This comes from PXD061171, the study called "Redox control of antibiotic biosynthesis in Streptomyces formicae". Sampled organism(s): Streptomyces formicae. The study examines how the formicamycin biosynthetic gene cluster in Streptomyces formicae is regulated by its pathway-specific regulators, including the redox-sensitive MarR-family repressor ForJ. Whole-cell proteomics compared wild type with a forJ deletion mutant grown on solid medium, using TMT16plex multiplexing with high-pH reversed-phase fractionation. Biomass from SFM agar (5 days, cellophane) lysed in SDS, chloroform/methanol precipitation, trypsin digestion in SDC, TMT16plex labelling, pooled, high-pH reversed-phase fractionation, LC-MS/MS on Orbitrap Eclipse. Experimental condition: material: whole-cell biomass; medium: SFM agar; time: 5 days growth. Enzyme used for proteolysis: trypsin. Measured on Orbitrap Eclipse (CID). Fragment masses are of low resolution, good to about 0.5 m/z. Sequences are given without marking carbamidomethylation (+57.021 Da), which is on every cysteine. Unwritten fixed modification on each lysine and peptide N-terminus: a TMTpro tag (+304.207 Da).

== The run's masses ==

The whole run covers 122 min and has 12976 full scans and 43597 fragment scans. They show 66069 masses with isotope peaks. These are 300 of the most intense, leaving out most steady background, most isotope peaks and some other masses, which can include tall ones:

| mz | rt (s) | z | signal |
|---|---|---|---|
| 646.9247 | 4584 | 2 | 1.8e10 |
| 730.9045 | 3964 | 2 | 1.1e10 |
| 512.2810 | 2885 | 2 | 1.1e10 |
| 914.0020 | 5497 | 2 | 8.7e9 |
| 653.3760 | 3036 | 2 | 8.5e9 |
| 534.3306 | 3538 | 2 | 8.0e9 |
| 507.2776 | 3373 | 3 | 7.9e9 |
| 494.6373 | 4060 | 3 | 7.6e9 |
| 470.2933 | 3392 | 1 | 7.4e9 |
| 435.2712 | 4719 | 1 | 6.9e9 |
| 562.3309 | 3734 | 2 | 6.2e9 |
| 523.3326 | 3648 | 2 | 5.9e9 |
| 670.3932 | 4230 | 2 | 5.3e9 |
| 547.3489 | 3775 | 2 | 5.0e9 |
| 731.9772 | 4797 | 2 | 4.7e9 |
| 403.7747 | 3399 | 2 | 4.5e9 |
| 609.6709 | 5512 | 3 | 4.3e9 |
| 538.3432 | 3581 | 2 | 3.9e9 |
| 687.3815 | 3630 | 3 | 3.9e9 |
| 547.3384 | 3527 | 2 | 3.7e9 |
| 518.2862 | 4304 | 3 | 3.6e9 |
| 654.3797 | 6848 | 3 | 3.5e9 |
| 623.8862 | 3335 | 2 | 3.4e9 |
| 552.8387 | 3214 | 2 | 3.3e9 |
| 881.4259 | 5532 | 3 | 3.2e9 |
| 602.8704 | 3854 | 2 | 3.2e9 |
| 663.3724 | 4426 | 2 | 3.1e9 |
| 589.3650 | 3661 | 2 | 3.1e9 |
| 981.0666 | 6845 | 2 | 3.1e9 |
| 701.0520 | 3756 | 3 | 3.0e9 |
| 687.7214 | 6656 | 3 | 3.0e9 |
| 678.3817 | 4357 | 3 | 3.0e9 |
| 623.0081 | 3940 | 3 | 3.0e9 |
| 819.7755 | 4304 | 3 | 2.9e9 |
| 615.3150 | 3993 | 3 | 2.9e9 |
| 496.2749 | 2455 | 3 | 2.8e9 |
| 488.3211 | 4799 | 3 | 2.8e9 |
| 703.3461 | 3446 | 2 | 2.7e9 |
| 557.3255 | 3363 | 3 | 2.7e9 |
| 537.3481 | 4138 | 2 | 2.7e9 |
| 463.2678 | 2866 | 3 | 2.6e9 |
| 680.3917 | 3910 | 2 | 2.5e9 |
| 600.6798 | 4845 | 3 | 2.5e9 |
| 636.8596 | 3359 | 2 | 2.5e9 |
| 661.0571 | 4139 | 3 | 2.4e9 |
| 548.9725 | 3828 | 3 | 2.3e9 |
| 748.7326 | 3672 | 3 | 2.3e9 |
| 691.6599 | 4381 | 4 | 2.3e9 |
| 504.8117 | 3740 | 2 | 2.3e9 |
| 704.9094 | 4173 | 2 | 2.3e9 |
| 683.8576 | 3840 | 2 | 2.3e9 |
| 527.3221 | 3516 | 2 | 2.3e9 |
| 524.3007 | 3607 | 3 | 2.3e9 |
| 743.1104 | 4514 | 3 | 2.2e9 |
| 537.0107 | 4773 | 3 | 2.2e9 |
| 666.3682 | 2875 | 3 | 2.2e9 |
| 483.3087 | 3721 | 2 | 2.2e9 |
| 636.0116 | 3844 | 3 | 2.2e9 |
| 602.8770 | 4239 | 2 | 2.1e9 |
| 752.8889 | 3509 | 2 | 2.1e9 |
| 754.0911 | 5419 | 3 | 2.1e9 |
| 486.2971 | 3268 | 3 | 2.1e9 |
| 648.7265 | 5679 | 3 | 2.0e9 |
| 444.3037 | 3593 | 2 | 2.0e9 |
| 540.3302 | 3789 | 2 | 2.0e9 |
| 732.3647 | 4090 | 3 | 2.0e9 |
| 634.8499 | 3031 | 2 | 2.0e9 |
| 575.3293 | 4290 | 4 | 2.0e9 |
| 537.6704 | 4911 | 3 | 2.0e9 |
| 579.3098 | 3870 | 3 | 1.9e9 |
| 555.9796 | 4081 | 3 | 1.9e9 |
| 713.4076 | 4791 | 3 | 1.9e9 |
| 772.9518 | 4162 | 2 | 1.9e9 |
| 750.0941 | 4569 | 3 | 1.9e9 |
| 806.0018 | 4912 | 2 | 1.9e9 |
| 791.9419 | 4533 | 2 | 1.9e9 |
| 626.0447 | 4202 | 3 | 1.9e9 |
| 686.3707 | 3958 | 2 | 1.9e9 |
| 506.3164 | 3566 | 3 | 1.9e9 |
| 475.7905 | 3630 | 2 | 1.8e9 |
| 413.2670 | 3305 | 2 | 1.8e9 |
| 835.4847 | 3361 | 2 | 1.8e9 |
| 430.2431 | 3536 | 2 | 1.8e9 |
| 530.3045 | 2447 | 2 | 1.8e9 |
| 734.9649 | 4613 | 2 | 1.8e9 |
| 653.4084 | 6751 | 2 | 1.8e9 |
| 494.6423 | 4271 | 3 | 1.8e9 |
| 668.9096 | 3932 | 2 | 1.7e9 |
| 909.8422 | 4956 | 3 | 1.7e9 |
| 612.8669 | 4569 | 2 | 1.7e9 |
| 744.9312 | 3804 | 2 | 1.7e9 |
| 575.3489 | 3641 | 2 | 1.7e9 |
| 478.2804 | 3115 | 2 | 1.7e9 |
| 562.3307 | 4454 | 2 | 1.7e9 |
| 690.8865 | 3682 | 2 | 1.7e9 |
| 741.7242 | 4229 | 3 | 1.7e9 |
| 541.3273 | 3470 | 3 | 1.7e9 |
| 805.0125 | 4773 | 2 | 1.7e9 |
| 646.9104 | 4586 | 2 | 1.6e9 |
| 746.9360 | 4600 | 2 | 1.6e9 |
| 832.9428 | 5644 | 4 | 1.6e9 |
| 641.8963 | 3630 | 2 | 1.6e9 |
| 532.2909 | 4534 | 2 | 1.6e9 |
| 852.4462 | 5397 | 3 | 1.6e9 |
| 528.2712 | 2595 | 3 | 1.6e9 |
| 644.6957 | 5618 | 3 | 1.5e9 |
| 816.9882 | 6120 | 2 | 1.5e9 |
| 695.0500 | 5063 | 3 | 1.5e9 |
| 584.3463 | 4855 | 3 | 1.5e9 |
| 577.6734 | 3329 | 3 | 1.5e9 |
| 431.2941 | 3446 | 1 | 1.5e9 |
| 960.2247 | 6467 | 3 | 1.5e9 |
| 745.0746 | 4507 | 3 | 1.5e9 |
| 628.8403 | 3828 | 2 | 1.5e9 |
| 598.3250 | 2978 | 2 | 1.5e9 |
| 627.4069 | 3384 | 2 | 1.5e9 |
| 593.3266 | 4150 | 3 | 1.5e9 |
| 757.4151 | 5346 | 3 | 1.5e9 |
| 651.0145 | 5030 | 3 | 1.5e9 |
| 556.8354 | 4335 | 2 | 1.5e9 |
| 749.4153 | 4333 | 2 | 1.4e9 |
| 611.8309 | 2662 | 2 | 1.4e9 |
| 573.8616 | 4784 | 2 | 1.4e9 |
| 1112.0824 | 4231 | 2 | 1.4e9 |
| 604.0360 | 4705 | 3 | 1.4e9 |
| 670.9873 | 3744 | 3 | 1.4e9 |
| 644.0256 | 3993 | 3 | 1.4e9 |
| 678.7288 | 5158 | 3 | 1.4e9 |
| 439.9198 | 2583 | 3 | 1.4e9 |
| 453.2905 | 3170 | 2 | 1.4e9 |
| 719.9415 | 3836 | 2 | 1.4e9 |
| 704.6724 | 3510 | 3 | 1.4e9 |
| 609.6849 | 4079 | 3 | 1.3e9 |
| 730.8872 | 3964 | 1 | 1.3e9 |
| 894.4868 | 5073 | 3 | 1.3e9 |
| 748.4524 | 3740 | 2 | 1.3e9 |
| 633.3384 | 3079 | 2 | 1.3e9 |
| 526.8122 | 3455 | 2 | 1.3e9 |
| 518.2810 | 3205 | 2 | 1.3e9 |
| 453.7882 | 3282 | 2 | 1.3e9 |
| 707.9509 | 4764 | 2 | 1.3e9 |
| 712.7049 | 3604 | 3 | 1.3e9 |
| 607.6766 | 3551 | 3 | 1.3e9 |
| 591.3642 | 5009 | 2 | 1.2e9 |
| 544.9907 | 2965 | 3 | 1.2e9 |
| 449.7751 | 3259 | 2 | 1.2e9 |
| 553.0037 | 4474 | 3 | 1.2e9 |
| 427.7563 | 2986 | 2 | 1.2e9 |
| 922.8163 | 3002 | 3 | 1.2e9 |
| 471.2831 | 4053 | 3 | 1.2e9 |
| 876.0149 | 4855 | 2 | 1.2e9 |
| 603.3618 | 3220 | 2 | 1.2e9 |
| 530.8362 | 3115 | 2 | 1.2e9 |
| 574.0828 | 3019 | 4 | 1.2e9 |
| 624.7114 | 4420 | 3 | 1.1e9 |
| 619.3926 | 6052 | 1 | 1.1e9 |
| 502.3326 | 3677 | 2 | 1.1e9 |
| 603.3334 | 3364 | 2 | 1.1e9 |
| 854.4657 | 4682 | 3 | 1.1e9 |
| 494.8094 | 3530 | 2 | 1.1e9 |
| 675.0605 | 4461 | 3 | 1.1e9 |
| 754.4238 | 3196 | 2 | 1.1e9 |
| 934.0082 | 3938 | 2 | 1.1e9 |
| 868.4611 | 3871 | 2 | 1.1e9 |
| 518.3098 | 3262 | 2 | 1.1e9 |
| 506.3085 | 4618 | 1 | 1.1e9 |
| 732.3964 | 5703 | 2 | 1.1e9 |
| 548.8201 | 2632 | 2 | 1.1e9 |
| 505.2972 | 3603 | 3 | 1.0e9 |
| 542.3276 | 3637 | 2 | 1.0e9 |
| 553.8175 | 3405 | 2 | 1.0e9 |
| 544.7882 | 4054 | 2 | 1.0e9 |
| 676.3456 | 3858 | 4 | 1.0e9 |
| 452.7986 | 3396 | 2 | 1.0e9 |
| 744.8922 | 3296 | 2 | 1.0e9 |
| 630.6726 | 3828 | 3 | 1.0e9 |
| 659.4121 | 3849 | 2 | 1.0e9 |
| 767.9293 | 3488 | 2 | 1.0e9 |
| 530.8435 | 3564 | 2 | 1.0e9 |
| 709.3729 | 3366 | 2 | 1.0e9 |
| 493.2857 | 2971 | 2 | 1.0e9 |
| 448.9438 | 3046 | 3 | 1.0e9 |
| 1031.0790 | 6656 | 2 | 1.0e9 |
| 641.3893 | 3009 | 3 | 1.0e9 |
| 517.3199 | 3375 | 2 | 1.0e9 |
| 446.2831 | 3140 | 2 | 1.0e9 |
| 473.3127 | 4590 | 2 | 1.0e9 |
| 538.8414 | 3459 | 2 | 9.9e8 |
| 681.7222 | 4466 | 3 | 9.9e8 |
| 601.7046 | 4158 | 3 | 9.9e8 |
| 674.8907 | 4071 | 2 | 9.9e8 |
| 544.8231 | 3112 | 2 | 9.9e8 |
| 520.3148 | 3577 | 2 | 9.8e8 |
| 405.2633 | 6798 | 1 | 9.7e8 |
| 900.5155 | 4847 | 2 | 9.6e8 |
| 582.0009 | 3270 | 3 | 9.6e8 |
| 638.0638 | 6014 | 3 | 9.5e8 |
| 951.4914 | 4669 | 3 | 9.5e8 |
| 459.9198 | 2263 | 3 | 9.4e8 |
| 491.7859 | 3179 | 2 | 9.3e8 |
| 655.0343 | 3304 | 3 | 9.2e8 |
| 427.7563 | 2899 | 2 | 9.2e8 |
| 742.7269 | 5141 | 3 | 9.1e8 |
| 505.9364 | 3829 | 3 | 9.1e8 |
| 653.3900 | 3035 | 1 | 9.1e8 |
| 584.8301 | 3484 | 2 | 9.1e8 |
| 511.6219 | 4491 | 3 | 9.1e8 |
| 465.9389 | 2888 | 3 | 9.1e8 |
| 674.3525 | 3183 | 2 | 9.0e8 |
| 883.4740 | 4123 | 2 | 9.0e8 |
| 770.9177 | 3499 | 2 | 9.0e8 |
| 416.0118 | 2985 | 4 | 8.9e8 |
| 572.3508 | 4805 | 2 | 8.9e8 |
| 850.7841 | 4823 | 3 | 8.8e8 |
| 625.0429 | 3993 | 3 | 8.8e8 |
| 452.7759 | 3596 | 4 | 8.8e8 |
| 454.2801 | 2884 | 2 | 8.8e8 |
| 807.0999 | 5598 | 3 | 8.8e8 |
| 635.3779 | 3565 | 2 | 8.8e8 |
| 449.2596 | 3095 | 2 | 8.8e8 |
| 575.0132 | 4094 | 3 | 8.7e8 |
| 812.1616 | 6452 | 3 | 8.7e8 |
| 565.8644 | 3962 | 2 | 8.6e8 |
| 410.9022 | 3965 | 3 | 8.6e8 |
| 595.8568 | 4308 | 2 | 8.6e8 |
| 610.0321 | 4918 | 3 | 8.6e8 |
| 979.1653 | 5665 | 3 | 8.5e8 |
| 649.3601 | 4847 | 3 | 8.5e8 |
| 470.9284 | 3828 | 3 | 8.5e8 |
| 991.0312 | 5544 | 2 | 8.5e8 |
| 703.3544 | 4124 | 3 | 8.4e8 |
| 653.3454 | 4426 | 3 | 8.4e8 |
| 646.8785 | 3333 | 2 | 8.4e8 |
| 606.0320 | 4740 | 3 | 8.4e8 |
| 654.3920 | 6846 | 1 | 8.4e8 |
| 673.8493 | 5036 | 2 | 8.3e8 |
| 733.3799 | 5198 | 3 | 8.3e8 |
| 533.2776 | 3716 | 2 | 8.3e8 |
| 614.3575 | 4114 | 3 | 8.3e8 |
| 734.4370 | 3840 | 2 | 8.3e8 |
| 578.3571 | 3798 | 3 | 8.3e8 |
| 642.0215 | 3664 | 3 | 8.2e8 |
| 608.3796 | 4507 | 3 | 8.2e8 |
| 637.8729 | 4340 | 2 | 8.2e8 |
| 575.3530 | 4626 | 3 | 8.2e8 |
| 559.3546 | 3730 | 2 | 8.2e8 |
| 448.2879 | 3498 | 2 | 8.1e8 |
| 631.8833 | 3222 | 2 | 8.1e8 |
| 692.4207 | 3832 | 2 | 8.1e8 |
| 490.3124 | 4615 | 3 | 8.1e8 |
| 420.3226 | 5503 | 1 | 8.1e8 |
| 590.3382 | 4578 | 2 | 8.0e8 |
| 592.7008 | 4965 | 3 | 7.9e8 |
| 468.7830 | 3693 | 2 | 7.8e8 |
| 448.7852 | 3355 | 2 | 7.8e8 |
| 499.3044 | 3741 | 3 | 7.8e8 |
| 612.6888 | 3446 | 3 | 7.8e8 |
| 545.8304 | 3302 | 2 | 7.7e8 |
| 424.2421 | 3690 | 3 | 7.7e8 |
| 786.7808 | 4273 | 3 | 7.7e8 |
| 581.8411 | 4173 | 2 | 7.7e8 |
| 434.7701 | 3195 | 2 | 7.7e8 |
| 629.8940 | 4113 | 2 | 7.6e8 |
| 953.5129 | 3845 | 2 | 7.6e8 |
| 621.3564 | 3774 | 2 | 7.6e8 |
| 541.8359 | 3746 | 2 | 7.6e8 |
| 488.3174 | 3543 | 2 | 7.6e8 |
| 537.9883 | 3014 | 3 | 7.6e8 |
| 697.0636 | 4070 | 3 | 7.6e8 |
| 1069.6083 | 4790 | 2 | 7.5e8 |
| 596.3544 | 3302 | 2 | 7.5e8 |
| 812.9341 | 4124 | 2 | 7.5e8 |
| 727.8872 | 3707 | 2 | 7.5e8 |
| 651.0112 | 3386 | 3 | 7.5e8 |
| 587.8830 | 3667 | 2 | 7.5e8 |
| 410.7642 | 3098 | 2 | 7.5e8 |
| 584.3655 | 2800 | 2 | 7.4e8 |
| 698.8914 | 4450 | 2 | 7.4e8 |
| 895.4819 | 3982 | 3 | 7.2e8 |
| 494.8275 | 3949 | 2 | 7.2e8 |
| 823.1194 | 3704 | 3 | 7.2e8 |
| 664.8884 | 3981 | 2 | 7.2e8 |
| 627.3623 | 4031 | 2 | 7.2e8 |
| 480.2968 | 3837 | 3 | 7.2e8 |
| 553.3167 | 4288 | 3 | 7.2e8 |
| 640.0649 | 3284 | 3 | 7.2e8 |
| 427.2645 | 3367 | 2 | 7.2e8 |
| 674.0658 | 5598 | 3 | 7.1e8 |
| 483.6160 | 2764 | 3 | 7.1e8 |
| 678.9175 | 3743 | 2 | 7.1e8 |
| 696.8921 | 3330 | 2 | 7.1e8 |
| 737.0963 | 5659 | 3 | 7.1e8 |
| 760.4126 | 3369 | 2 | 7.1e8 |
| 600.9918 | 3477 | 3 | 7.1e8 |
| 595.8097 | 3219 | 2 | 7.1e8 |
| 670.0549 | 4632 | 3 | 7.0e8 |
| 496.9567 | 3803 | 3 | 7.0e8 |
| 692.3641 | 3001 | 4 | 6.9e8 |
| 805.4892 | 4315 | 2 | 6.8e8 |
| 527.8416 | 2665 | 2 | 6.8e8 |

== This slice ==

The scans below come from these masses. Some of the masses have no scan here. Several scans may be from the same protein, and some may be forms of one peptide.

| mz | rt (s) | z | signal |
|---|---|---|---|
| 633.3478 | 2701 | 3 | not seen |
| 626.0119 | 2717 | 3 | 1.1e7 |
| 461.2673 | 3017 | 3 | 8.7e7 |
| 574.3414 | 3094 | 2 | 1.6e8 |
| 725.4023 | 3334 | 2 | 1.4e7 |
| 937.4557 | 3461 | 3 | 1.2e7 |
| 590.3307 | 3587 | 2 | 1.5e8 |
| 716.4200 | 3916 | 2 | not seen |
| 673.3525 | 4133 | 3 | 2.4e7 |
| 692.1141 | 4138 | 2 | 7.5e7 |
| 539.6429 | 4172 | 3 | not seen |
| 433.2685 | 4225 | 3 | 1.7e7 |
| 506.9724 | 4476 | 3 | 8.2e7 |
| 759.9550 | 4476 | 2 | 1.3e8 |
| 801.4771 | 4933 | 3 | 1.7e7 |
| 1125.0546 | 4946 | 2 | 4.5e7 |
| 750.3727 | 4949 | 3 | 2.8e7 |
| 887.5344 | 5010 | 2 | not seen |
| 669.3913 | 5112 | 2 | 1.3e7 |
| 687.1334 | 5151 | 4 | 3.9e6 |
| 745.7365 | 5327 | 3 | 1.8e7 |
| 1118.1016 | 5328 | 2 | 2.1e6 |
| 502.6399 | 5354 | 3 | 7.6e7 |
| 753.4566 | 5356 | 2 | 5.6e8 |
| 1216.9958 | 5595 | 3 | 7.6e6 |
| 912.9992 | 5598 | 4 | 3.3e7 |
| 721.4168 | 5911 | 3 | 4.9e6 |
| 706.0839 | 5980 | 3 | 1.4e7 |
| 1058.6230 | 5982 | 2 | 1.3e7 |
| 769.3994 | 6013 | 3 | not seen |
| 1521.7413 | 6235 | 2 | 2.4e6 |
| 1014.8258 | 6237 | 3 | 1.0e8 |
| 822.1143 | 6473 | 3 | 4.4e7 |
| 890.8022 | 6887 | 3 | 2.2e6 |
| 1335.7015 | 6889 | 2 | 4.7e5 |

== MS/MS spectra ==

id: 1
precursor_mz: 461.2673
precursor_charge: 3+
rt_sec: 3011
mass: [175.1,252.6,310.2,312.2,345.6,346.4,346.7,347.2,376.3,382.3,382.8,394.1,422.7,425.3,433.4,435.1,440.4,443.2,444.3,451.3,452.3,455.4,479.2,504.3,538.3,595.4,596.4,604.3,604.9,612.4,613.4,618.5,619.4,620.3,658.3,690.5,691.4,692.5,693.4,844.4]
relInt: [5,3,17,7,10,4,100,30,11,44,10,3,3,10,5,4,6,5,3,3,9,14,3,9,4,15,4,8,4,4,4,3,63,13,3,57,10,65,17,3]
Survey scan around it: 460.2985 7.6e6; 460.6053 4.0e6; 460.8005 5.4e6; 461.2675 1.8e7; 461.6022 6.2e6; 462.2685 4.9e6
Top hit: AQDAPGLLHR
Match probability: 99%
Marked peaks: 175.1 y1, 312.2 y2, 425.3 y3, 538.3 y4, 595.4 y5, 692.5 y6, 346.7 y6++, 382.3 y7++, 376.3 b1, 504.3 b2, 619.4 b3, 310.2 b3++, 690.5 b4, 345.6 b4++, 844.4 b6, 422.7 b6++, 479.2 b7++, 604.3 b9++, 455.4 precursor-H2O+++, 596.4 y5 iso1, 620.3 b3 iso1, 691.4 b4 iso1, 693.4 y6 iso1

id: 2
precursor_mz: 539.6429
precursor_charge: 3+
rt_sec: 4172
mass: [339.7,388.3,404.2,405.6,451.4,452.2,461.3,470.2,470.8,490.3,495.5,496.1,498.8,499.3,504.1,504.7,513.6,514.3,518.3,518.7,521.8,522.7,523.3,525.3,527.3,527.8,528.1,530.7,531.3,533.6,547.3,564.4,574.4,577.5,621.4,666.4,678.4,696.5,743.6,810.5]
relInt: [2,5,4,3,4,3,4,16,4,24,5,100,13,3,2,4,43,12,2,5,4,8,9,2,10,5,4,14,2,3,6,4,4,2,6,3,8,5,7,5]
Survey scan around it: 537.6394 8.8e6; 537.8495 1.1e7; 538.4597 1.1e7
Top hit: DYLNEGGKL
Match probability: 90%
Marked peaks: 564.4 y2, 621.4 y3, 404.2 y5++, 696.5 b3, 810.5 b4, 470.2 b5++, 498.8 b6++, 527.3 b7++, 743.6 b8++, 678.4 y4 or b3-H2O

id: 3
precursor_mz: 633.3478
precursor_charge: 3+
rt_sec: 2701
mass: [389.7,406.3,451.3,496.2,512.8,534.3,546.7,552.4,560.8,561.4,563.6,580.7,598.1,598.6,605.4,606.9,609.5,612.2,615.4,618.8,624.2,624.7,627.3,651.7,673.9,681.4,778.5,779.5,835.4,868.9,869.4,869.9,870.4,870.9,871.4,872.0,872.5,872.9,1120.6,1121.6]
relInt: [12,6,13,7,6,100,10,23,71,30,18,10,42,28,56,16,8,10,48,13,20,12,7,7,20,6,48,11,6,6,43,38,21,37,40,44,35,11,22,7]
Top hit: RGTGPMSEPETK
Match probability: 99%
Marked peaks: 451.3 y1, 552.4 y2, 681.4 y3, 778.5 y4, 389.7 y4++, 563.6 y7++, 612.2 y8++, 496.2 b7++, 1120.6 b8, 560.8 b8++, 609.5 b9++, 673.9 b10++, 779.5 y4 iso1, 1121.6 b8 iso1

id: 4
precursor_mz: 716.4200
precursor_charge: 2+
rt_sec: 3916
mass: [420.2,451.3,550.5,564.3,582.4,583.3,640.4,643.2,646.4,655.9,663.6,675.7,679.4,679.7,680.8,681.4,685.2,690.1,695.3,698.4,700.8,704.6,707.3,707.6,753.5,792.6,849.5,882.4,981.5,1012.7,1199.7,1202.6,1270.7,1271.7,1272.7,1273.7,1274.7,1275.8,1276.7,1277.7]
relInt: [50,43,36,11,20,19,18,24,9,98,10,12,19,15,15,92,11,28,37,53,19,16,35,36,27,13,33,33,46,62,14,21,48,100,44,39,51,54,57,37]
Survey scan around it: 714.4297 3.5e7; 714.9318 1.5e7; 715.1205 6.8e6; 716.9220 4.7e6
Top hit: DYGIEVK
Match probability: 99%
Marked peaks: 451.3 y1, 550.5 y2, 679.4 y3, 792.6 y4, 849.5 y5, 1012.7 y6, 420.2 b1, 583.3 b2, 640.4 b3, 753.5 b4, 882.4 b5, 981.5 b6, 707.6 precursor-H2O++

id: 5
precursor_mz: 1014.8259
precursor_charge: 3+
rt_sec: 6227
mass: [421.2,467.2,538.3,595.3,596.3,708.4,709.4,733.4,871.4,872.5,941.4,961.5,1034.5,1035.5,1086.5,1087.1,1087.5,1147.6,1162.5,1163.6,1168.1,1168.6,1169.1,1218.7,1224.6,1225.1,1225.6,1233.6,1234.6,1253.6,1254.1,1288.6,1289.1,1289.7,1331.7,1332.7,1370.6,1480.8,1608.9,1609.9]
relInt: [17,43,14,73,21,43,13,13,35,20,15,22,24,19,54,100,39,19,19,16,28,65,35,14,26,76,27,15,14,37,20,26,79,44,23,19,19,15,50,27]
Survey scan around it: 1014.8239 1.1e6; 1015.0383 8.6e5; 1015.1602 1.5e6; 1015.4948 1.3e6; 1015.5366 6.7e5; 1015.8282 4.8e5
Top hit: TGGNVDLGEALTDDFAQYYLGAYER
Match probability: 99%
Marked peaks: 467.2 y3, 538.3 y4, 595.3 y5, 708.4 y6, 871.4 y7, 1034.5 y8, 1162.5 y9, 1233.6 y10, 733.4 b5, 961.5 b7, 1147.6 b9, 1218.7 b10, 1331.7 b11, 941.4 b16++, 1086.5 b18++, 1168.6 b19++, 1224.6 b20++, 1288.6 b22++, 1370.6 b23++, 596.3 y5 iso1, 709.4 y6 iso1, 872.5 y7 iso1, 1035.5 y8 iso1, 1163.6 y9 iso1, 1332.7 b11 iso1

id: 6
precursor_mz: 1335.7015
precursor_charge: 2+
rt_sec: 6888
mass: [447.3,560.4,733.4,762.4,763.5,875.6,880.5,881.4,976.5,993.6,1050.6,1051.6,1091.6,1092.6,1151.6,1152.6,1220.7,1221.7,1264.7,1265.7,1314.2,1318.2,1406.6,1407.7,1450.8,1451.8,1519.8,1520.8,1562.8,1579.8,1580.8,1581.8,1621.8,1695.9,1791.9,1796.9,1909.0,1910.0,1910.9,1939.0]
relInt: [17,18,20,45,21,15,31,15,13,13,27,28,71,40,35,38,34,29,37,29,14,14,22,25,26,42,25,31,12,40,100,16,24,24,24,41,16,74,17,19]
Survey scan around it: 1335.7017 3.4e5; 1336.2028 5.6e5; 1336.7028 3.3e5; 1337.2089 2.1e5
Top hit: AALSDLTDEWLTGLFTAAEVSR
Match probability: 99%
Marked peaks: 733.4 y7, 880.5 y8, 993.6 y9, 1050.6 y10, 1151.6 y11, 1264.7 y12, 1450.8 y13, 1579.8 y14, 1909.0 y17, 447.3 b2, 560.4 b3, 762.4 b5, 875.6 b6, 976.5 b7, 1091.6 b8, 1220.7 b9, 1406.6 b10, 1519.8 b11, 1562.8 y14-NH3, 763.5 b5 iso1, 881.4 y8 iso1, 1092.6 b8 iso1, 1221.7 b9 iso1, 1265.7 y12 iso1

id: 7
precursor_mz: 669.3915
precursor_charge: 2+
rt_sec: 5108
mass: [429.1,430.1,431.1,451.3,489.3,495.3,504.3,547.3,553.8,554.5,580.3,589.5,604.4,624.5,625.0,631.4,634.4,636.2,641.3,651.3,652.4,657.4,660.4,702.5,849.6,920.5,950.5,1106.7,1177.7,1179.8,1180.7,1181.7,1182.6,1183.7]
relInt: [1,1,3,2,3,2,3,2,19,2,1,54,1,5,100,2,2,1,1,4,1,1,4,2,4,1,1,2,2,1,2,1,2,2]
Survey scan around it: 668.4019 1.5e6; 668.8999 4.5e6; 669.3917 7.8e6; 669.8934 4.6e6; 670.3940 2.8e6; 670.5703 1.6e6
Top hit: NIVAFTGVAAA
Match probability: 90%
Marked peaks: 489.3 y6, 631.4 b3, 702.5 b4, 849.6 b5, 950.5 b6, 1106.7 b8, 553.8 b8++, 1177.7 b9, 504.3 a2, 660.4 precursor-H2O++

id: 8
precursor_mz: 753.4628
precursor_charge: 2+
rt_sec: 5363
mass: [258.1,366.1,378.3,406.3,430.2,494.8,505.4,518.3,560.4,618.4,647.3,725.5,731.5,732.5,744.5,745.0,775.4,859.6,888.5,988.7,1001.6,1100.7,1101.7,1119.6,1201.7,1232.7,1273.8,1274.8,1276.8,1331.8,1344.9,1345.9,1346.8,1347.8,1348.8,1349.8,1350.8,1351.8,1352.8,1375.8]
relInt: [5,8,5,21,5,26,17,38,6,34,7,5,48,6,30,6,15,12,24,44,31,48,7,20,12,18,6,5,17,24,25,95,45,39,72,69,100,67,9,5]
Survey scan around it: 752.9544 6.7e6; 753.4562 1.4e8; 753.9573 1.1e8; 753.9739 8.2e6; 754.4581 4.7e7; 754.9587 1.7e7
Top hit: TVLIQEMIVR
Match probability: 90%
Alternative assignments: GRRTIATITGR 5%
The evidence is split between these peptides.
Marked peaks for the first candidate: 518.3 y4, 647.3 y5, 775.4 y6, 888.5 y7, 1001.6 y8, 1100.7 y9, 406.3 b1, 505.4 b2, 618.4 b3, 731.5 b4, 859.6 b5, 988.7 b6, 1119.6 b7, 1232.7 b8, 1331.8 b9, 378.3 a1, 744.5 precursor-H2O++, 732.5 b4 iso1

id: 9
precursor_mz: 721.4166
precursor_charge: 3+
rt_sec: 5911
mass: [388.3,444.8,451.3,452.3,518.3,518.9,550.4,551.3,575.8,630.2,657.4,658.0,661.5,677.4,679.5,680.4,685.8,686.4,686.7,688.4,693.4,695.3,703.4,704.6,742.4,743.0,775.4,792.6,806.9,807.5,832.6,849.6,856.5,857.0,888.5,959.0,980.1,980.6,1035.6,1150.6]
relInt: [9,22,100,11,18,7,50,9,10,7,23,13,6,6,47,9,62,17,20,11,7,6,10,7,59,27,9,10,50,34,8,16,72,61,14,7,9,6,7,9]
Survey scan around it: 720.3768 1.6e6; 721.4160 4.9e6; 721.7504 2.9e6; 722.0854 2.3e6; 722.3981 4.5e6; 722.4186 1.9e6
Compared with scan 4, this peptide measures about 730.40 Da heavier. Shared peaks include that scan's y1, y2, y3, y4 and y5. Shifted by that mass: that scan's b1 to 1150.6 (b9 here).
Top hit: TGVAAALFDYGIEVK
Match probability: 99%
Marked peaks: 451.3 y1, 550.4 y2, 679.5 y3, 792.6 y4, 849.6 y5, 775.4 b6, 888.5 b7, 444.8 b7++, 1035.6 b8, 518.3 b8++, 1150.6 b9, 575.8 b9++, 657.4 b10++, 685.8 b11++, 742.4 b12++, 806.9 b13++, 856.5 b14++, 661.5 y3-H2O, 832.6 y5-NH3, 452.3 y1 iso1, 551.3 y2 iso1, 680.4 y3 iso1

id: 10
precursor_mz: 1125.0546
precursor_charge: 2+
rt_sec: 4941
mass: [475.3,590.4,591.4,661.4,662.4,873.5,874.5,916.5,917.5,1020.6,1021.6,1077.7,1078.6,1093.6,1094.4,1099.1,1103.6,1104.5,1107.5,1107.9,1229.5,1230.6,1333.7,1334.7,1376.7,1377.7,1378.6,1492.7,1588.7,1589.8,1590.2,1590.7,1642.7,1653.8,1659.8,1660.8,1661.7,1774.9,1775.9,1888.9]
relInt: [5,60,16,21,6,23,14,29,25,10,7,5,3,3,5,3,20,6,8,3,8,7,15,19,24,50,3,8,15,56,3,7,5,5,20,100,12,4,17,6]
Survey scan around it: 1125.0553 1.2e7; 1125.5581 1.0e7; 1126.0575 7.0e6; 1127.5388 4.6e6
Top hit: GIDAPDFTPDTFATSYAR
Match probability: 90%
Marked peaks: 916.5 y8, 1229.5 y11, 1376.7 y12, 1588.7 y14, 1659.8 y15, 1774.9 y16, 475.3 b2, 590.4 b3, 661.4 b4, 873.5 b6, 1020.6 b7, 1333.7 b10, 1642.7 y15-NH3, 1103.6 b8-H2O, 1093.6 a8, 591.4 b3 iso1, 662.4 b4 iso1, 874.5 b6 iso1, 1021.6 b7 iso1, 1230.6 y11 iso1

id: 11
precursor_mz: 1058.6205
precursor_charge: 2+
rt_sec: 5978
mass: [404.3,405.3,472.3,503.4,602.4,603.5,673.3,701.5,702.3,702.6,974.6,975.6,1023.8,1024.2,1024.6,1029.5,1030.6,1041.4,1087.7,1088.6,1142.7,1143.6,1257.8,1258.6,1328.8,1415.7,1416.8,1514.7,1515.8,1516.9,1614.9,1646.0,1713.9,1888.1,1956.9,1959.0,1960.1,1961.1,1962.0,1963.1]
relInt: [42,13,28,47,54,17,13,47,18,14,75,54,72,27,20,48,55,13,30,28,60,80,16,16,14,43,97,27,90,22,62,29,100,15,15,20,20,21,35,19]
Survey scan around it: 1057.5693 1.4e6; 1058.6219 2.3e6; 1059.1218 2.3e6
Top hit: VVVVSADLPFLAEPTVR
Match probability: 99%
Marked peaks: 472.3 y4, 1029.5 y9, 1142.7 y10, 1257.8 y11, 1328.8 y12, 1415.7 y13, 1514.7 y14, 404.3 b1, 503.4 b2, 602.4 b3, 701.5 b4, 974.6 b7, 1087.7 b8, 1515.8 b12, 405.3 b1 iso1, 603.5 b3 iso1, 702.3 b4 iso1, 975.6 b7 iso1, 1258.6 y11 iso1, 1516.9 b12 iso1

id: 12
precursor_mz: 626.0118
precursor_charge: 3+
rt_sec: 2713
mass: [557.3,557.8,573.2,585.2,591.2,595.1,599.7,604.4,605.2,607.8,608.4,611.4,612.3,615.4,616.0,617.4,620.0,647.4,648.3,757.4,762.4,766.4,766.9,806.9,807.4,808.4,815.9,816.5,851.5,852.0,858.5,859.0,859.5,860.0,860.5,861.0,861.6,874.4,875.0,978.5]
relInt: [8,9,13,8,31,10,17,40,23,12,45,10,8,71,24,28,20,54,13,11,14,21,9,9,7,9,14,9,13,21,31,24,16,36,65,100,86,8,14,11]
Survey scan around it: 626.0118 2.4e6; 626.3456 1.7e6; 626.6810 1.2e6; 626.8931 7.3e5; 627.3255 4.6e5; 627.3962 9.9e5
Top hit: LRPVQSEDSGGTVAR
Match probability: 90%
Marked peaks: 647.4 y7, 762.4 y8, 978.5 y10, 557.8 b7++, 615.4 b8++, 766.4 b12++, 815.9 b13++, 851.5 b14++, 874.4 y9-NH3, 557.3 b2-NH3, 648.3 y7 iso1

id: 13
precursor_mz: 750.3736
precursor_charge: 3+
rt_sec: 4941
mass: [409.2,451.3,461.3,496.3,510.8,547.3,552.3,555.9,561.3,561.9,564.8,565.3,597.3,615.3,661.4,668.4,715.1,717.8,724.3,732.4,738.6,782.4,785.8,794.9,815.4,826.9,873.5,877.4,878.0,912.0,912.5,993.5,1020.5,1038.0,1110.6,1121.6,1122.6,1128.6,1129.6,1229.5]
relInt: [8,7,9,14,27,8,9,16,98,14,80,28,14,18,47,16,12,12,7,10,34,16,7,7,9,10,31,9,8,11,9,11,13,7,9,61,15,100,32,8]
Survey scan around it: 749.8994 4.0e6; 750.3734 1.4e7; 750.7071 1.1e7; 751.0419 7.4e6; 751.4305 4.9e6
Same neutral mass as scan 10, at another charge and at about the same time. Recurring here: that scan's b4, b6, b7 and y11.
Top hit: GIDAPDFTPDTFATSYAR
Match probability: 99%
Marked peaks: 409.2 y3, 496.3 y4, 597.3 y5, 668.4 y6, 815.4 y7, 1128.6 y10, 564.8 y10++, 1229.5 y11, 615.3 y11++, 794.9 y14++, 661.4 b4, 873.5 b6, 1020.5 b7, 510.8 b7++, 1121.6 b8, 561.3 b8++, 717.8 b11++, 826.9 b13++, 877.4 b14++, 1038.0 b17++, 1110.6 y10-H2O, 555.9 y10-H2O++, 785.8 y14-H2O++, 782.4 b12-H2O++, 912.0 b15-H2O++, 993.5 b16-H2O++, 1122.6 b8 iso1, 1129.6 y10 iso1

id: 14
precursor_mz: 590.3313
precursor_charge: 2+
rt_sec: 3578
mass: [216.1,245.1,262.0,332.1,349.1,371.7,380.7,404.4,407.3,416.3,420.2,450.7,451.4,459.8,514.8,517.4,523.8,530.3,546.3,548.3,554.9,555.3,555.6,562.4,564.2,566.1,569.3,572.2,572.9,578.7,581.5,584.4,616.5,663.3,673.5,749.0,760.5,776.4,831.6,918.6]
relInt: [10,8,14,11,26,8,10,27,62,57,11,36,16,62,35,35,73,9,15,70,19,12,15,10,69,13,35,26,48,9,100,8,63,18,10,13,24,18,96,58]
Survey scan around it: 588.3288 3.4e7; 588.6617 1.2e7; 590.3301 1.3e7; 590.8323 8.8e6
Top hit: VLVGSASQD
Match probability: 99%
Marked peaks: 262.0 y2, 349.1 y3, 420.2 y4, 564.2 y6, 663.3 y7, 776.4 y8, 404.4 b1, 517.4 b2, 616.5 b3, 673.5 b4, 760.5 b5, 831.6 b6, 918.6 b7, 245.1 y2-NH3, 332.1 y3-NH3, 546.3 y6-H2O, 581.5 precursor-H2O++

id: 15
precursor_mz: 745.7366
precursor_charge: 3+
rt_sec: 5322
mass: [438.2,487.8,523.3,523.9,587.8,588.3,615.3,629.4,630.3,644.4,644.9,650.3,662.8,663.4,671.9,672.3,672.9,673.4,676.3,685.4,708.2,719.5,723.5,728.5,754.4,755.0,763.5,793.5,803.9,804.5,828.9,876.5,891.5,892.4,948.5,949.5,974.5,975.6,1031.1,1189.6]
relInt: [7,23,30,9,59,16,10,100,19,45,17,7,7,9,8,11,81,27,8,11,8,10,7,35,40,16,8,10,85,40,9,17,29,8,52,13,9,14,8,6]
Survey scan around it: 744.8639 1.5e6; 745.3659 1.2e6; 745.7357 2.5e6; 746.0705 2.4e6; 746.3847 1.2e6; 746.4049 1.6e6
Top hit: AAVEEAVAELGYVPNTAAR
Match probability: 90%
Marked peaks: 629.4 y6, 728.5 y7, 891.5 y8, 948.5 y9, 974.5 b7, 487.8 b7++, 587.8 b9++, 644.4 b10++, 672.9 b11++, 754.4 b12++, 803.9 b13++, 1031.1 b18++, 671.9 y13-H2O++, 630.3 y6 iso1, 892.4 y8 iso1, 949.5 y9 iso1

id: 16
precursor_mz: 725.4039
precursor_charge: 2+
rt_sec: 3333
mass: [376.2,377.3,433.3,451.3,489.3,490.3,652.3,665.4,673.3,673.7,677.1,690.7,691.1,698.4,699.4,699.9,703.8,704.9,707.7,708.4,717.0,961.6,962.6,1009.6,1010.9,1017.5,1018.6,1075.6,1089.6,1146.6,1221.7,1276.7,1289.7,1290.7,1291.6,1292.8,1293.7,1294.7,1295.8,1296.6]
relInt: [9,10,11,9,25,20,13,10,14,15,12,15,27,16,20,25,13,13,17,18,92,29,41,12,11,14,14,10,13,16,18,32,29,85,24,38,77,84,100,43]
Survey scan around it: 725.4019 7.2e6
Top hit: GAGGTGLSGLAER
Match probability: 90%
Marked peaks: 1017.5 y11, 433.3 b2, 962.6 b9, 1075.6 b10, 1146.6 b11

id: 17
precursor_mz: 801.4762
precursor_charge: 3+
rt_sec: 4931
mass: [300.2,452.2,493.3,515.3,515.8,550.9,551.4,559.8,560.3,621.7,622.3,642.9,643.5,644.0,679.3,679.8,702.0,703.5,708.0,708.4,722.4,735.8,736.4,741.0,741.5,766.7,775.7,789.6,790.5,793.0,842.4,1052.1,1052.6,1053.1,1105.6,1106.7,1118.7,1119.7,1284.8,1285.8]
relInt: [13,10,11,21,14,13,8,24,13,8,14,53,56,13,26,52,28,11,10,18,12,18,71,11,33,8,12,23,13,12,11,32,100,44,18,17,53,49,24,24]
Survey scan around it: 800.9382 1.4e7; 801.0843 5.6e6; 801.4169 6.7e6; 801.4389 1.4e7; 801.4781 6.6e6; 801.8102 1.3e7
Top hit: VIGEVTSGAPSPTLGKPIA
Match probability: 90%
Marked peaks: 300.2 y3, 789.6 y5, 1284.8 y10, 642.9 y10++, 703.5 b4, 1118.7 b9, 559.8 b9++, 1052.6 b16++, 550.9 y8++ or b9-H2O++, 790.5 y5 iso1, 1285.8 y10 iso1

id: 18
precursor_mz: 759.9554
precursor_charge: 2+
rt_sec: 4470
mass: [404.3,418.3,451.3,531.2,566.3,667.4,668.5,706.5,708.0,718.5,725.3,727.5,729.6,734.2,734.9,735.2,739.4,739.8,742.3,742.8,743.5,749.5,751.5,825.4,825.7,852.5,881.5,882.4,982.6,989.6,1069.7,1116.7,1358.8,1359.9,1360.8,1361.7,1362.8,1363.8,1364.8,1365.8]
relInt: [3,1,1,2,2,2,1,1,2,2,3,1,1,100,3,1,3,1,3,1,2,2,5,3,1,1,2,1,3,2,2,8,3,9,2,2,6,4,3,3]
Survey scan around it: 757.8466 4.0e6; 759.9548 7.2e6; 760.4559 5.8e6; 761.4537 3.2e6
Top hit: VSFTLESK
Match probability: 90%
Marked peaks: 667.4 y3, 404.3 b1, 739.4 b4

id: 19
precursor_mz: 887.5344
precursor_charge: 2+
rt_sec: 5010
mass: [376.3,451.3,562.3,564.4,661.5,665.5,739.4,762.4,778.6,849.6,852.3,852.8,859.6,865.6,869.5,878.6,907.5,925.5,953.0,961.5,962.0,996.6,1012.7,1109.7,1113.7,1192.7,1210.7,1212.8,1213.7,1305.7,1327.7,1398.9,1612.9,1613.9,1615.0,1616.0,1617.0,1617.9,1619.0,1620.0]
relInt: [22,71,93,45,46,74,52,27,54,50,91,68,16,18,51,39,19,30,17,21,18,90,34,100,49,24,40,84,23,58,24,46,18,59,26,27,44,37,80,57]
Top hit: AADVTYALTLK
Match probability: 99%
Marked peaks: 451.3 y1, 564.4 y2, 665.5 y3, 778.6 y4, 849.6 y5, 1012.7 y6, 1113.7 y7, 1212.8 y8, 1327.7 y9, 1398.9 y10, 376.3 b1, 562.3 b3, 661.5 b4, 762.4 b5, 925.5 b6, 996.6 b7, 1109.7 b8, 1210.7 b9, 907.5 b6-H2O, 1192.7 b9-H2O, 1305.7 b10-H2O, 878.6 precursor-H2O++, 1213.7 y8 iso1

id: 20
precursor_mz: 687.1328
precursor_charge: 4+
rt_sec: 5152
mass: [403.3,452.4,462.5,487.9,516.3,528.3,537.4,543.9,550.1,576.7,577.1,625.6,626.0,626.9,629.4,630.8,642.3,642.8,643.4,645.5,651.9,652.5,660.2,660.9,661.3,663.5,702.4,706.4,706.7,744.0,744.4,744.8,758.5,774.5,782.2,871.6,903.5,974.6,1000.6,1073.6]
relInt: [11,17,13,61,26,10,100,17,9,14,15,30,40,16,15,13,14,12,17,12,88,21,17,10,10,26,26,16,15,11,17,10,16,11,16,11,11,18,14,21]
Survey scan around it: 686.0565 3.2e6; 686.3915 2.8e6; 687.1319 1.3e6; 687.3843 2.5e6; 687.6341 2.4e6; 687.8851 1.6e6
Top hit: HAEPDKVCTVEIELLLDR
Match probability: 99%
Marked peaks: 403.3 y3, 516.3 y4, 629.4 y5, 758.5 y6, 871.6 y7, 1000.6 y8, 702.4 y15+++, 642.3 b3, 626.0 b11+++

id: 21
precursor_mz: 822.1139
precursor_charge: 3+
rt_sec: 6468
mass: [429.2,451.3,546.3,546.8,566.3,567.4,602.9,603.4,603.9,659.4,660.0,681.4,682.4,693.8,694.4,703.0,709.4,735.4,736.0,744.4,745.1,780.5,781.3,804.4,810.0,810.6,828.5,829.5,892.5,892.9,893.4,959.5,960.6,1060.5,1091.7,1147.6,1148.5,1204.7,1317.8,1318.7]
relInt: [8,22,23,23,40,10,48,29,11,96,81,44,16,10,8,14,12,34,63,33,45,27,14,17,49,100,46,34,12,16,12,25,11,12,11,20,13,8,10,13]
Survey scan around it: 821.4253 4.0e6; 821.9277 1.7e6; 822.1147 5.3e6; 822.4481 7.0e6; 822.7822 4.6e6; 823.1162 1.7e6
Top hit: YAGLAPDVLISTMFDDK
Match probability: 99%
Marked peaks: 451.3 y1, 566.3 y2, 681.4 y3, 828.5 y4, 959.5 y5, 1060.5 y6, 1147.6 y7, 709.4 b4, 780.5 b5, 1091.7 b8, 546.3 b8++, 1204.7 b9, 602.9 b9++, 1317.8 b10, 659.4 b10++, 703.0 b11++, 892.9 b14++, 693.8 b11-H2O++, 744.4 b12-H2O++, 810.0 b13-H2O++, 567.4 y2 iso1, 682.4 y3 iso1, 781.3 b5 iso1, 960.6 y5 iso1, 1148.5 y7 iso1

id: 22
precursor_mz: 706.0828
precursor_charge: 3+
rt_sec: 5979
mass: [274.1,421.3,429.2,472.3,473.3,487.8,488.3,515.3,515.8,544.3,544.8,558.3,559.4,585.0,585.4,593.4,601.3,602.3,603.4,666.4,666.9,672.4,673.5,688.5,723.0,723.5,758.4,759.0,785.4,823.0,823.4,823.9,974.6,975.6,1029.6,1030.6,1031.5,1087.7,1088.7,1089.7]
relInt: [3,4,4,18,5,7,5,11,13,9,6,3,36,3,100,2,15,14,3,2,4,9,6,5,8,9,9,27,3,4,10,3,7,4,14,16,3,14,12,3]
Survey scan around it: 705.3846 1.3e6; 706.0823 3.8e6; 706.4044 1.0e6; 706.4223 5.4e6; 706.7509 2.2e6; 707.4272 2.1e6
Same neutral mass as scan 11, in a different charge state and at about the same time. Recurring here: that scan's b7, b8, y4 and y9.
Top hit: VVVVSADLPFLAEPTVR
Match probability: 99%
Marked peaks: 472.3 y4, 601.3 y5, 672.4 y6, 785.4 y7, 1029.6 y9, 515.8 y9++, 974.6 b7, 1087.7 b8, 544.3 b8++, 666.4 b10++, 723.0 b11++, 823.4 b13++, 585.4 b3-NH3, 758.4 b12++ or y14++, 473.3 y4 iso1, 975.6 b7 iso1, 1088.7 b8 iso1

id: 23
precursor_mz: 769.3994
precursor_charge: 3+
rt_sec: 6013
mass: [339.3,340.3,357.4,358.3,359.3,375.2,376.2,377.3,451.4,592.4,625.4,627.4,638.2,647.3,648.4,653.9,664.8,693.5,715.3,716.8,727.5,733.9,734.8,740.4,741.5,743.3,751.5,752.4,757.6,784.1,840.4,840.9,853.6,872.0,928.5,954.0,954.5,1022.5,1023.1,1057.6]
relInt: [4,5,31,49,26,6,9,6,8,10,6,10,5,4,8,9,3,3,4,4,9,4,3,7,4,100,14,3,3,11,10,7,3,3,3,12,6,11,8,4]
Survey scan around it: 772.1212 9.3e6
Top hit: STVPAECEAGFLINLHPF
Match probability: 90%
Marked peaks: 627.4 y5, 740.4 y6, 853.6 y7, 1057.6 y9, 592.4 b3, 625.4 b9++, 653.9 b10++, 727.5 b11++, 784.1 b12++, 840.4 b13++, 954.0 b15++, 1022.5 b16++, 741.5 y6 iso1

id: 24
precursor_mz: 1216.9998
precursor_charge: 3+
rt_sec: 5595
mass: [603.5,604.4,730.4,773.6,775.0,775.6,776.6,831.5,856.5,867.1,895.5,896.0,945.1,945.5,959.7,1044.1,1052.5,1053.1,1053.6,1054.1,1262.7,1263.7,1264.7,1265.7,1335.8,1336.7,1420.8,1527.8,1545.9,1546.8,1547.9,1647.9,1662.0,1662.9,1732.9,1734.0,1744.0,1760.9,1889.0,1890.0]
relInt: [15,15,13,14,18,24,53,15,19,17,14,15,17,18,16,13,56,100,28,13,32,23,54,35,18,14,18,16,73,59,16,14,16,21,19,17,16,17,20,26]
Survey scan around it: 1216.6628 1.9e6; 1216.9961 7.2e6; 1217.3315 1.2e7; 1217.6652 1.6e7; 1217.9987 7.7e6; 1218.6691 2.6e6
Top hit: LNAPGVTSFAGTGALAGVNTPLAGTDTNPLDK
Match probability: 90%
Marked peaks: 776.6 y4, 604.4 y8++, 1264.7 y9, 1335.8 y10, 1545.9 y12, 773.6 y12++, 1760.9 y14, 856.5 b6, 1262.7 b10, 1420.8 b12, 775.0 b14++, 1662.0 b15, 831.5 b15++, 1732.9 b16, 867.1 b16++, 896.0 b17++, 1889.0 b18, 945.5 b18++, 1052.5 b20++, 1527.8 y12-H2O, 1744.0 y14-NH3, 1044.1 b20-H2O++ or b20-NH3++, 1263.7 b10 iso1, 1265.7 y9 iso1, 1336.7 y10 iso1, 1546.8 y12 iso1, 1734.0 b16 iso1, 1890.0 b18 iso1

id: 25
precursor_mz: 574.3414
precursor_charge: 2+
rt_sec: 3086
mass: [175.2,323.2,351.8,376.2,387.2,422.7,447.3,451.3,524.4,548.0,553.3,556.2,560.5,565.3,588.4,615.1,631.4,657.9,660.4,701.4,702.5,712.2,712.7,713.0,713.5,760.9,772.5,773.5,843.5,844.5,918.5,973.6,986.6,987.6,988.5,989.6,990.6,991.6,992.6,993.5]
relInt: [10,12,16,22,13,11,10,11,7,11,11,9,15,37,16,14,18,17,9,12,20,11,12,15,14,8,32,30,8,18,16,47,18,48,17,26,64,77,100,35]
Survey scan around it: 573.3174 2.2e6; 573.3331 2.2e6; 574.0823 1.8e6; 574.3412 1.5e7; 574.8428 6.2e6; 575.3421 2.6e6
Top hit: AALAAAAER
Match probability: 99%
Marked peaks: 175.2 y1, 588.4 y6, 701.4 y7, 772.5 y8, 376.2 b1, 447.3 b2, 560.5 b3, 631.4 b4, 702.5 b5, 844.5 b7, 973.6 b8, 565.3 precursor-H2O++

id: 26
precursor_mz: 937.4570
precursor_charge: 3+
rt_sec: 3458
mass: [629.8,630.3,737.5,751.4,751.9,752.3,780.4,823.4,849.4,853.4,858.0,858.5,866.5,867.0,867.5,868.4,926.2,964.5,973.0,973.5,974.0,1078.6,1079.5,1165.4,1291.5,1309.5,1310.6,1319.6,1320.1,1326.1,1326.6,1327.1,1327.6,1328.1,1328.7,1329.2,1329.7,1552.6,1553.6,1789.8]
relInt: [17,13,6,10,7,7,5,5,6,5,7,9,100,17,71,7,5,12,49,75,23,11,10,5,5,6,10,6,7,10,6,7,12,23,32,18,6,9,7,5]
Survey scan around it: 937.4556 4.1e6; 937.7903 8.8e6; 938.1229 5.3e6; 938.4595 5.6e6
Top hit: KWGYDNEGSSPDPSNETYR
Match probability: 90%
Marked peaks: 866.5 y7, 1078.6 y9, 1165.4 y10, 1309.5 y12, 1552.6 y14, 737.5 b1, 629.8 b5++, 823.4 b9++, 867.0 b10++, 973.5 b12++, 849.4 y7-NH3, 1291.5 y12-H2O, 858.0 b10-H2O++, 751.4 b7++ or y6-H2O, 1553.6 y14 iso1

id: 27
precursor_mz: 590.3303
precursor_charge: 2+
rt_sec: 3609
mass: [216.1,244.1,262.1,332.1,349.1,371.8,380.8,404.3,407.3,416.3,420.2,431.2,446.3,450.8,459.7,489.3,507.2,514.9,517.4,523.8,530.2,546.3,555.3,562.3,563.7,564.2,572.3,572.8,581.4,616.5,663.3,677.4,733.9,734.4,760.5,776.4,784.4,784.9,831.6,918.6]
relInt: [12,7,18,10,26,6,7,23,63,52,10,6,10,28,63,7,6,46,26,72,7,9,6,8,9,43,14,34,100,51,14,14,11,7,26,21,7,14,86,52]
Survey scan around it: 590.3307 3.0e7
The same precursor as scan 14. Shared peaks include that scan's b6, b7, y2, y3, y4, y6, y7 and y8.
Top hit: VLVGSASQD
Match probability: 99%
Marked peaks: 262.1 y2, 349.1 y3, 420.2 y4, 507.2 y5, 564.2 y6, 663.3 y7, 776.4 y8, 404.3 b1, 517.4 b2, 616.5 b3, 760.5 b5, 831.6 b6, 918.6 b7, 244.1 y2-H2O, 332.1 y3-NH3, 489.3 a2, 581.4 precursor-H2O++

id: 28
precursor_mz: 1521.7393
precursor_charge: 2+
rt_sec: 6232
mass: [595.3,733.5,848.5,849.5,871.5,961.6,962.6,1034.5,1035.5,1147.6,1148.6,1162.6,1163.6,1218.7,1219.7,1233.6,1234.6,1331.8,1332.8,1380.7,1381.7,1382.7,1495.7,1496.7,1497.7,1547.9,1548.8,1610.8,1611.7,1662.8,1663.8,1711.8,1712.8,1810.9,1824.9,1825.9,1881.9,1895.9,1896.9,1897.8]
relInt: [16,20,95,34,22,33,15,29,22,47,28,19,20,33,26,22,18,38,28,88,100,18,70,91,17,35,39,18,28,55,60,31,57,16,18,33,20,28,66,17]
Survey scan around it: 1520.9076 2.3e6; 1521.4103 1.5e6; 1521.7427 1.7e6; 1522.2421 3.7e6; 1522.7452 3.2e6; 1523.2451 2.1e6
The same neutral mass as scan 5, at another charge and at about the same time. Recurring here: scan 5's b9, b10, b11, y5, y7, y8, y9 and y10.
Top hit: TGGNVDLGEALTDDFAQYYLGAYER
Match probability: 99%
Marked peaks: 595.3 y5, 871.5 y7, 1034.5 y8, 1162.6 y9, 1233.6 y10, 1380.7 y11, 1495.7 y12, 1610.8 y13, 1711.8 y14, 1824.9 y15, 1895.9 y16, 733.5 b5, 848.5 b6, 961.6 b7, 1147.6 b9, 1218.7 b10, 1331.8 b11, 1547.9 b13, 1662.8 b14, 849.5 b6 iso1, 962.6 b7 iso1, 1035.5 y8 iso1, 1148.6 b9 iso1, 1219.7 b10 iso1, 1234.6 y10 iso1, 1332.8 b11 iso1, 1548.8 b13 iso1, 1663.8 b14 iso1

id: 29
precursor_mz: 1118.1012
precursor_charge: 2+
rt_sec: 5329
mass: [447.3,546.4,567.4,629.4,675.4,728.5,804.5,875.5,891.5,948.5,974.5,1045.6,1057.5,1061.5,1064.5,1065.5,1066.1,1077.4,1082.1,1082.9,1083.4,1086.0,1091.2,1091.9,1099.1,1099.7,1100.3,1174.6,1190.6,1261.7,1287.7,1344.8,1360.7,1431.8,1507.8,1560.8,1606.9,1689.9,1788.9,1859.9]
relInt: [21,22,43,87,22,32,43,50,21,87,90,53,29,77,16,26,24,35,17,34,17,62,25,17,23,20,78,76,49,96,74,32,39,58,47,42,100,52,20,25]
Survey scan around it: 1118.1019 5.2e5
Same neutral mass as scan 15, in a different charge state and at about the same time. Recurring here: scan 15's b7, y6, y7, y8 and y9.
Top hit: AAVEEAVAELGYVPNTAAR
Match probability: 99%
Marked peaks: 629.4 y6, 728.5 y7, 891.5 y8, 948.5 y9, 1061.5 y10, 1190.6 y11, 1261.7 y12, 1360.7 y13, 1431.8 y14, 1560.8 y15, 1689.9 y16, 1788.9 y17, 1859.9 y18, 447.3 b2, 546.4 b3, 675.4 b4, 804.5 b5, 875.5 b6, 974.5 b7, 1045.6 b8, 1174.6 b9, 1287.7 b10, 1344.8 b11, 1507.8 b12, 1606.9 b13

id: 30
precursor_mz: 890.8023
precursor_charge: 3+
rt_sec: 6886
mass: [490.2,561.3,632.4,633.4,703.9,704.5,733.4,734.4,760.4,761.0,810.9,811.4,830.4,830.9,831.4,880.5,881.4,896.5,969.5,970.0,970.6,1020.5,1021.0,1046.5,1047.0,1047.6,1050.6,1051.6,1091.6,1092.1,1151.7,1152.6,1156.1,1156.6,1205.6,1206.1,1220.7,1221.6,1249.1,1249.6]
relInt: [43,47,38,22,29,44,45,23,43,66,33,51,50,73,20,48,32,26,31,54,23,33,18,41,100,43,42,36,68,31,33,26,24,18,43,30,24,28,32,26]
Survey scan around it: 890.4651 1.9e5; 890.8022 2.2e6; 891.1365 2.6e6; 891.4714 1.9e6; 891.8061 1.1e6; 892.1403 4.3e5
Same neutral mass as scan 6, at another charge and at about the same time. Shared peaks include scan 6's b8, b9, y7, y8, y10 and y11.
Top hit: AALSDLTDEWLTGLFTAAEVSR
Match probability: 90%
Marked peaks: 490.2 y4, 561.3 y5, 632.4 y6, 733.4 y7, 880.5 y8, 1050.6 y10, 1151.7 y11, 1091.6 b8, 1220.7 b9, 703.9 b10++, 760.4 b11++, 810.9 b12++, 896.5 b14++, 969.5 b15++, 1020.5 b16++, 1249.1 b21++, 1046.5 b17-H2O++, 734.4 y7 iso1, 881.4 y8 iso1, 1152.6 y11 iso1

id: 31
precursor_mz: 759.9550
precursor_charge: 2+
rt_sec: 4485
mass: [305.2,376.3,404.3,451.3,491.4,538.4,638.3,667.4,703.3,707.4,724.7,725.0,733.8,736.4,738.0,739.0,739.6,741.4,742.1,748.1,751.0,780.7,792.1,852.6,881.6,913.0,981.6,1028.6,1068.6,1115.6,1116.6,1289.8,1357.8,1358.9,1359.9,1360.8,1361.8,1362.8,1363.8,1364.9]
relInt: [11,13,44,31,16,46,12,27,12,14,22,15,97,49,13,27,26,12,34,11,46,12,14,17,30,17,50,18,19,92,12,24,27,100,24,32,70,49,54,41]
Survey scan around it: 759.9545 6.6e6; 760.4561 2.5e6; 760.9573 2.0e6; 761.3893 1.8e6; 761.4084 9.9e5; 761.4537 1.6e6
The same precursor as scan 18 and at about the same time. The peaks in common include scan 18's b1, b4 and y3.
Top hit: VSFTLESK
Match probability: 99%
Marked peaks: 451.3 y1, 538.4 y2, 667.4 y3, 780.7 y4, 881.6 y5, 1028.6 y6, 1115.6 y7, 404.3 b1, 491.4 b2, 638.3 b3, 739.6 b4, 852.6 b5, 981.6 b6, 1068.6 b7, 376.3 a1, 751.0 precursor-H2O++, 1116.6 y7 iso1

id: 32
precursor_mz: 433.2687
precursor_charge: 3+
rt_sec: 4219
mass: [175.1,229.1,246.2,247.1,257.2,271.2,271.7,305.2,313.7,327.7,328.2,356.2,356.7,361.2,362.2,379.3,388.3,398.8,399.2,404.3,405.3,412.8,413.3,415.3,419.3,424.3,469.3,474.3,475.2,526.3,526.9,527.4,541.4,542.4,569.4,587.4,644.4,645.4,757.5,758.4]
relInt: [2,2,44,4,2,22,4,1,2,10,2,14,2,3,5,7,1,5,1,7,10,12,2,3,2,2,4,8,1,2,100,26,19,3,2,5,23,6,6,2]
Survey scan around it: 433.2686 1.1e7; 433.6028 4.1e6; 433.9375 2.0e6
Top hit: VHLGLLDAR
Match probability: 99%
Marked peaks: 175.1 y1, 246.2 y2, 361.2 y3, 474.3 y4, 587.4 y5, 644.4 y6, 757.5 y7, 379.3 y7++, 404.3 b1, 541.4 b2, 271.2 b2++, 327.7 b3++, 356.2 b4++, 412.8 b5++, 469.3 b6++, 526.9 b7++, 475.2 y4 iso1, 542.4 b2 iso1, 645.4 y6 iso1, 758.4 y7 iso1

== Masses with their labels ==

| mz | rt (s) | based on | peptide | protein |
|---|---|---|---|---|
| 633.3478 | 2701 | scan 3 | RGTGPMSEPETK | Zinc carboxypeptidase (A0A291Q522) |
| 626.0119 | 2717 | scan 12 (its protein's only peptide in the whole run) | LRPVQSEDSGGTVAR | Endonuclease/exonuclease/phosphatase (A0A291Q5C4) (rests on one peptide) |
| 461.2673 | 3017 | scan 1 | AQDAPGLLHR | glnD |
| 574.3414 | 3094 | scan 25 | AALAAAAER | gcvT |
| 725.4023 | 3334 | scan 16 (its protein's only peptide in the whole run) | GAGGTGLSGLAER | histidine kinase (A0A291QHW7) (rests on one peptide) |
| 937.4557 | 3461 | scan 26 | KWGYDNEGSSPDPSNETYR | Zinc carboxypeptidase (A0A291Q522) |
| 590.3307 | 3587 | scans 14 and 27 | VLVGSASQD | Desferrioxamine E transporter (A0A291Q8Q3) |
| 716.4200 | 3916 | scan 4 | DYGIEVK | Desferrioxamine E transporter (A0A291Q8Q3) |
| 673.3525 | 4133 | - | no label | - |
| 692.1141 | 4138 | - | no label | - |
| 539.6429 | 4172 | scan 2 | DYLNEGGKL | Zinc carboxypeptidase (A0A291Q522) |
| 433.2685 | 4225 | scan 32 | VHLGLLDAR | glnD |
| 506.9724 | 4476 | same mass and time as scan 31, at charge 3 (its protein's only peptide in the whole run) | VSFTLESK | Protein YobA (A0A291QBC0) (rests on one peptide) |
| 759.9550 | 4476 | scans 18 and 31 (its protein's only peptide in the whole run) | VSFTLESK | Protein YobA (A0A291QBC0) (rests on one peptide) |
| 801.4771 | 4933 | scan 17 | VIGEVTSGAPSPTLGKPIA | gcvT |
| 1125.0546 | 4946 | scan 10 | GIDAPDFTPDTFATSYAR | Zinc carboxypeptidase (A0A291Q522) |
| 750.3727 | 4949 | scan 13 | GIDAPDFTPDTFATSYAR | Zinc carboxypeptidase (A0A291Q522) |
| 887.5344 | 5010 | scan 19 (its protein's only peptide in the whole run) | AADVTYALTLK | Low molecular weight antigen MTB12-like C-terminal domain-containing protein (A0A291Q5A2) (rests on one peptide) |
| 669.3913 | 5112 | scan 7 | NIVAFTGVAAA | Desferrioxamine E transporter (A0A291Q8Q3) |
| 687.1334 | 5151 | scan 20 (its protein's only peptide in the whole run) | HAEPDKVCTVEIELLLDR | Cys-tRNA(Pro) deacylase YbaK (A0A291Q303) (rests on one peptide) |
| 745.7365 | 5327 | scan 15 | AAVEEAVAELGYVPNTAAR | LacI-family transcriptional regulatory protein (A0A291Q8Z0) |
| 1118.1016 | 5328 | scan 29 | AAVEEAVAELGYVPNTAAR | LacI-family transcriptional regulatory protein (A0A291Q8Z0) |
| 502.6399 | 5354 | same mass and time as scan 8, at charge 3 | TVLIQEMIVR | atpD |
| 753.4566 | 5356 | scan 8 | TVLIQEMIVR | atpD |
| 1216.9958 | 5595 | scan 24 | LNAPGVTSFAGTGALAGVNTPLAGTDTNPLDK | Zinc carboxypeptidase (A0A291Q522) |
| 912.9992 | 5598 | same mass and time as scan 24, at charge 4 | LNAPGVTSFAGTGALAGVNTPLAGTDTNPLDK | Zinc carboxypeptidase (A0A291Q522) |
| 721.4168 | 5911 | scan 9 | TGVAAALFDYGIEVK | Desferrioxamine E transporter (A0A291Q8Q3) |
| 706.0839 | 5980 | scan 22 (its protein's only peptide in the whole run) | VVVVSADLPFLAEPTVR | Molybdopterin-guanine dinucleotide biosynthesis protein MobA (A0A291QBQ7) (rests on one peptide) |
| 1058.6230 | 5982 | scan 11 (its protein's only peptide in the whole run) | VVVVSADLPFLAEPTVR | Molybdopterin-guanine dinucleotide biosynthesis protein MobA (A0A291QBQ7) (rests on one peptide) |
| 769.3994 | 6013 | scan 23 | STVPAECEAGFLINLHPF | Zinc carboxypeptidase (A0A291Q522) |
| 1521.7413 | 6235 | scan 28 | TGGNVDLGEALTDDFAQYYLGAYER | Zinc carboxypeptidase (A0A291Q522) |
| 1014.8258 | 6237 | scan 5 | TGGNVDLGEALTDDFAQYYLGAYER | Zinc carboxypeptidase (A0A291Q522) |
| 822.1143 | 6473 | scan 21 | YAGLAPDVLISTMFDDK | Desferrioxamine E transporter (A0A291Q8Q3) |
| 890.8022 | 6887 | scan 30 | AALSDLTDEWLTGLFTAAEVSR | glnD |
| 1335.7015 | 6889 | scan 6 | AALSDLTDEWLTGLFTAAEVSR | glnD |

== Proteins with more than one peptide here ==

- Scans 1, 6, 30 and 32: 3 peptides of Bifunctional uridylyltransferase/uridylyl-removing enzyme (glnD, A0A291QGY9). These scans cover residues 40-61, 135-143 and 760-769 of its 827 residues.
- Scans 2, 3, 5, 10, 13, 23, 24, 26 and 28: 7 peptides of Zinc carboxypeptidase (KY5_1872c, A0A291Q522). These scans cover residues 272-301, 452-469, 634-642, 649-705 and 816-833 of its 985 residues.
- Scans 4, 7, 9, 14, 21 and 27: 5 peptides of Desferrioxamine E transporter (KY5_2920, A0A291Q8Q3). These scans cover residues 73-92, 132-148 and 227-235 of its 355 residues.
- Scans 17 and 25: 2 peptides of Aminomethyltransferase (gcvT, A0A291QGS8). These scans cover residues 277-285 and 317-335 of its 374 residues.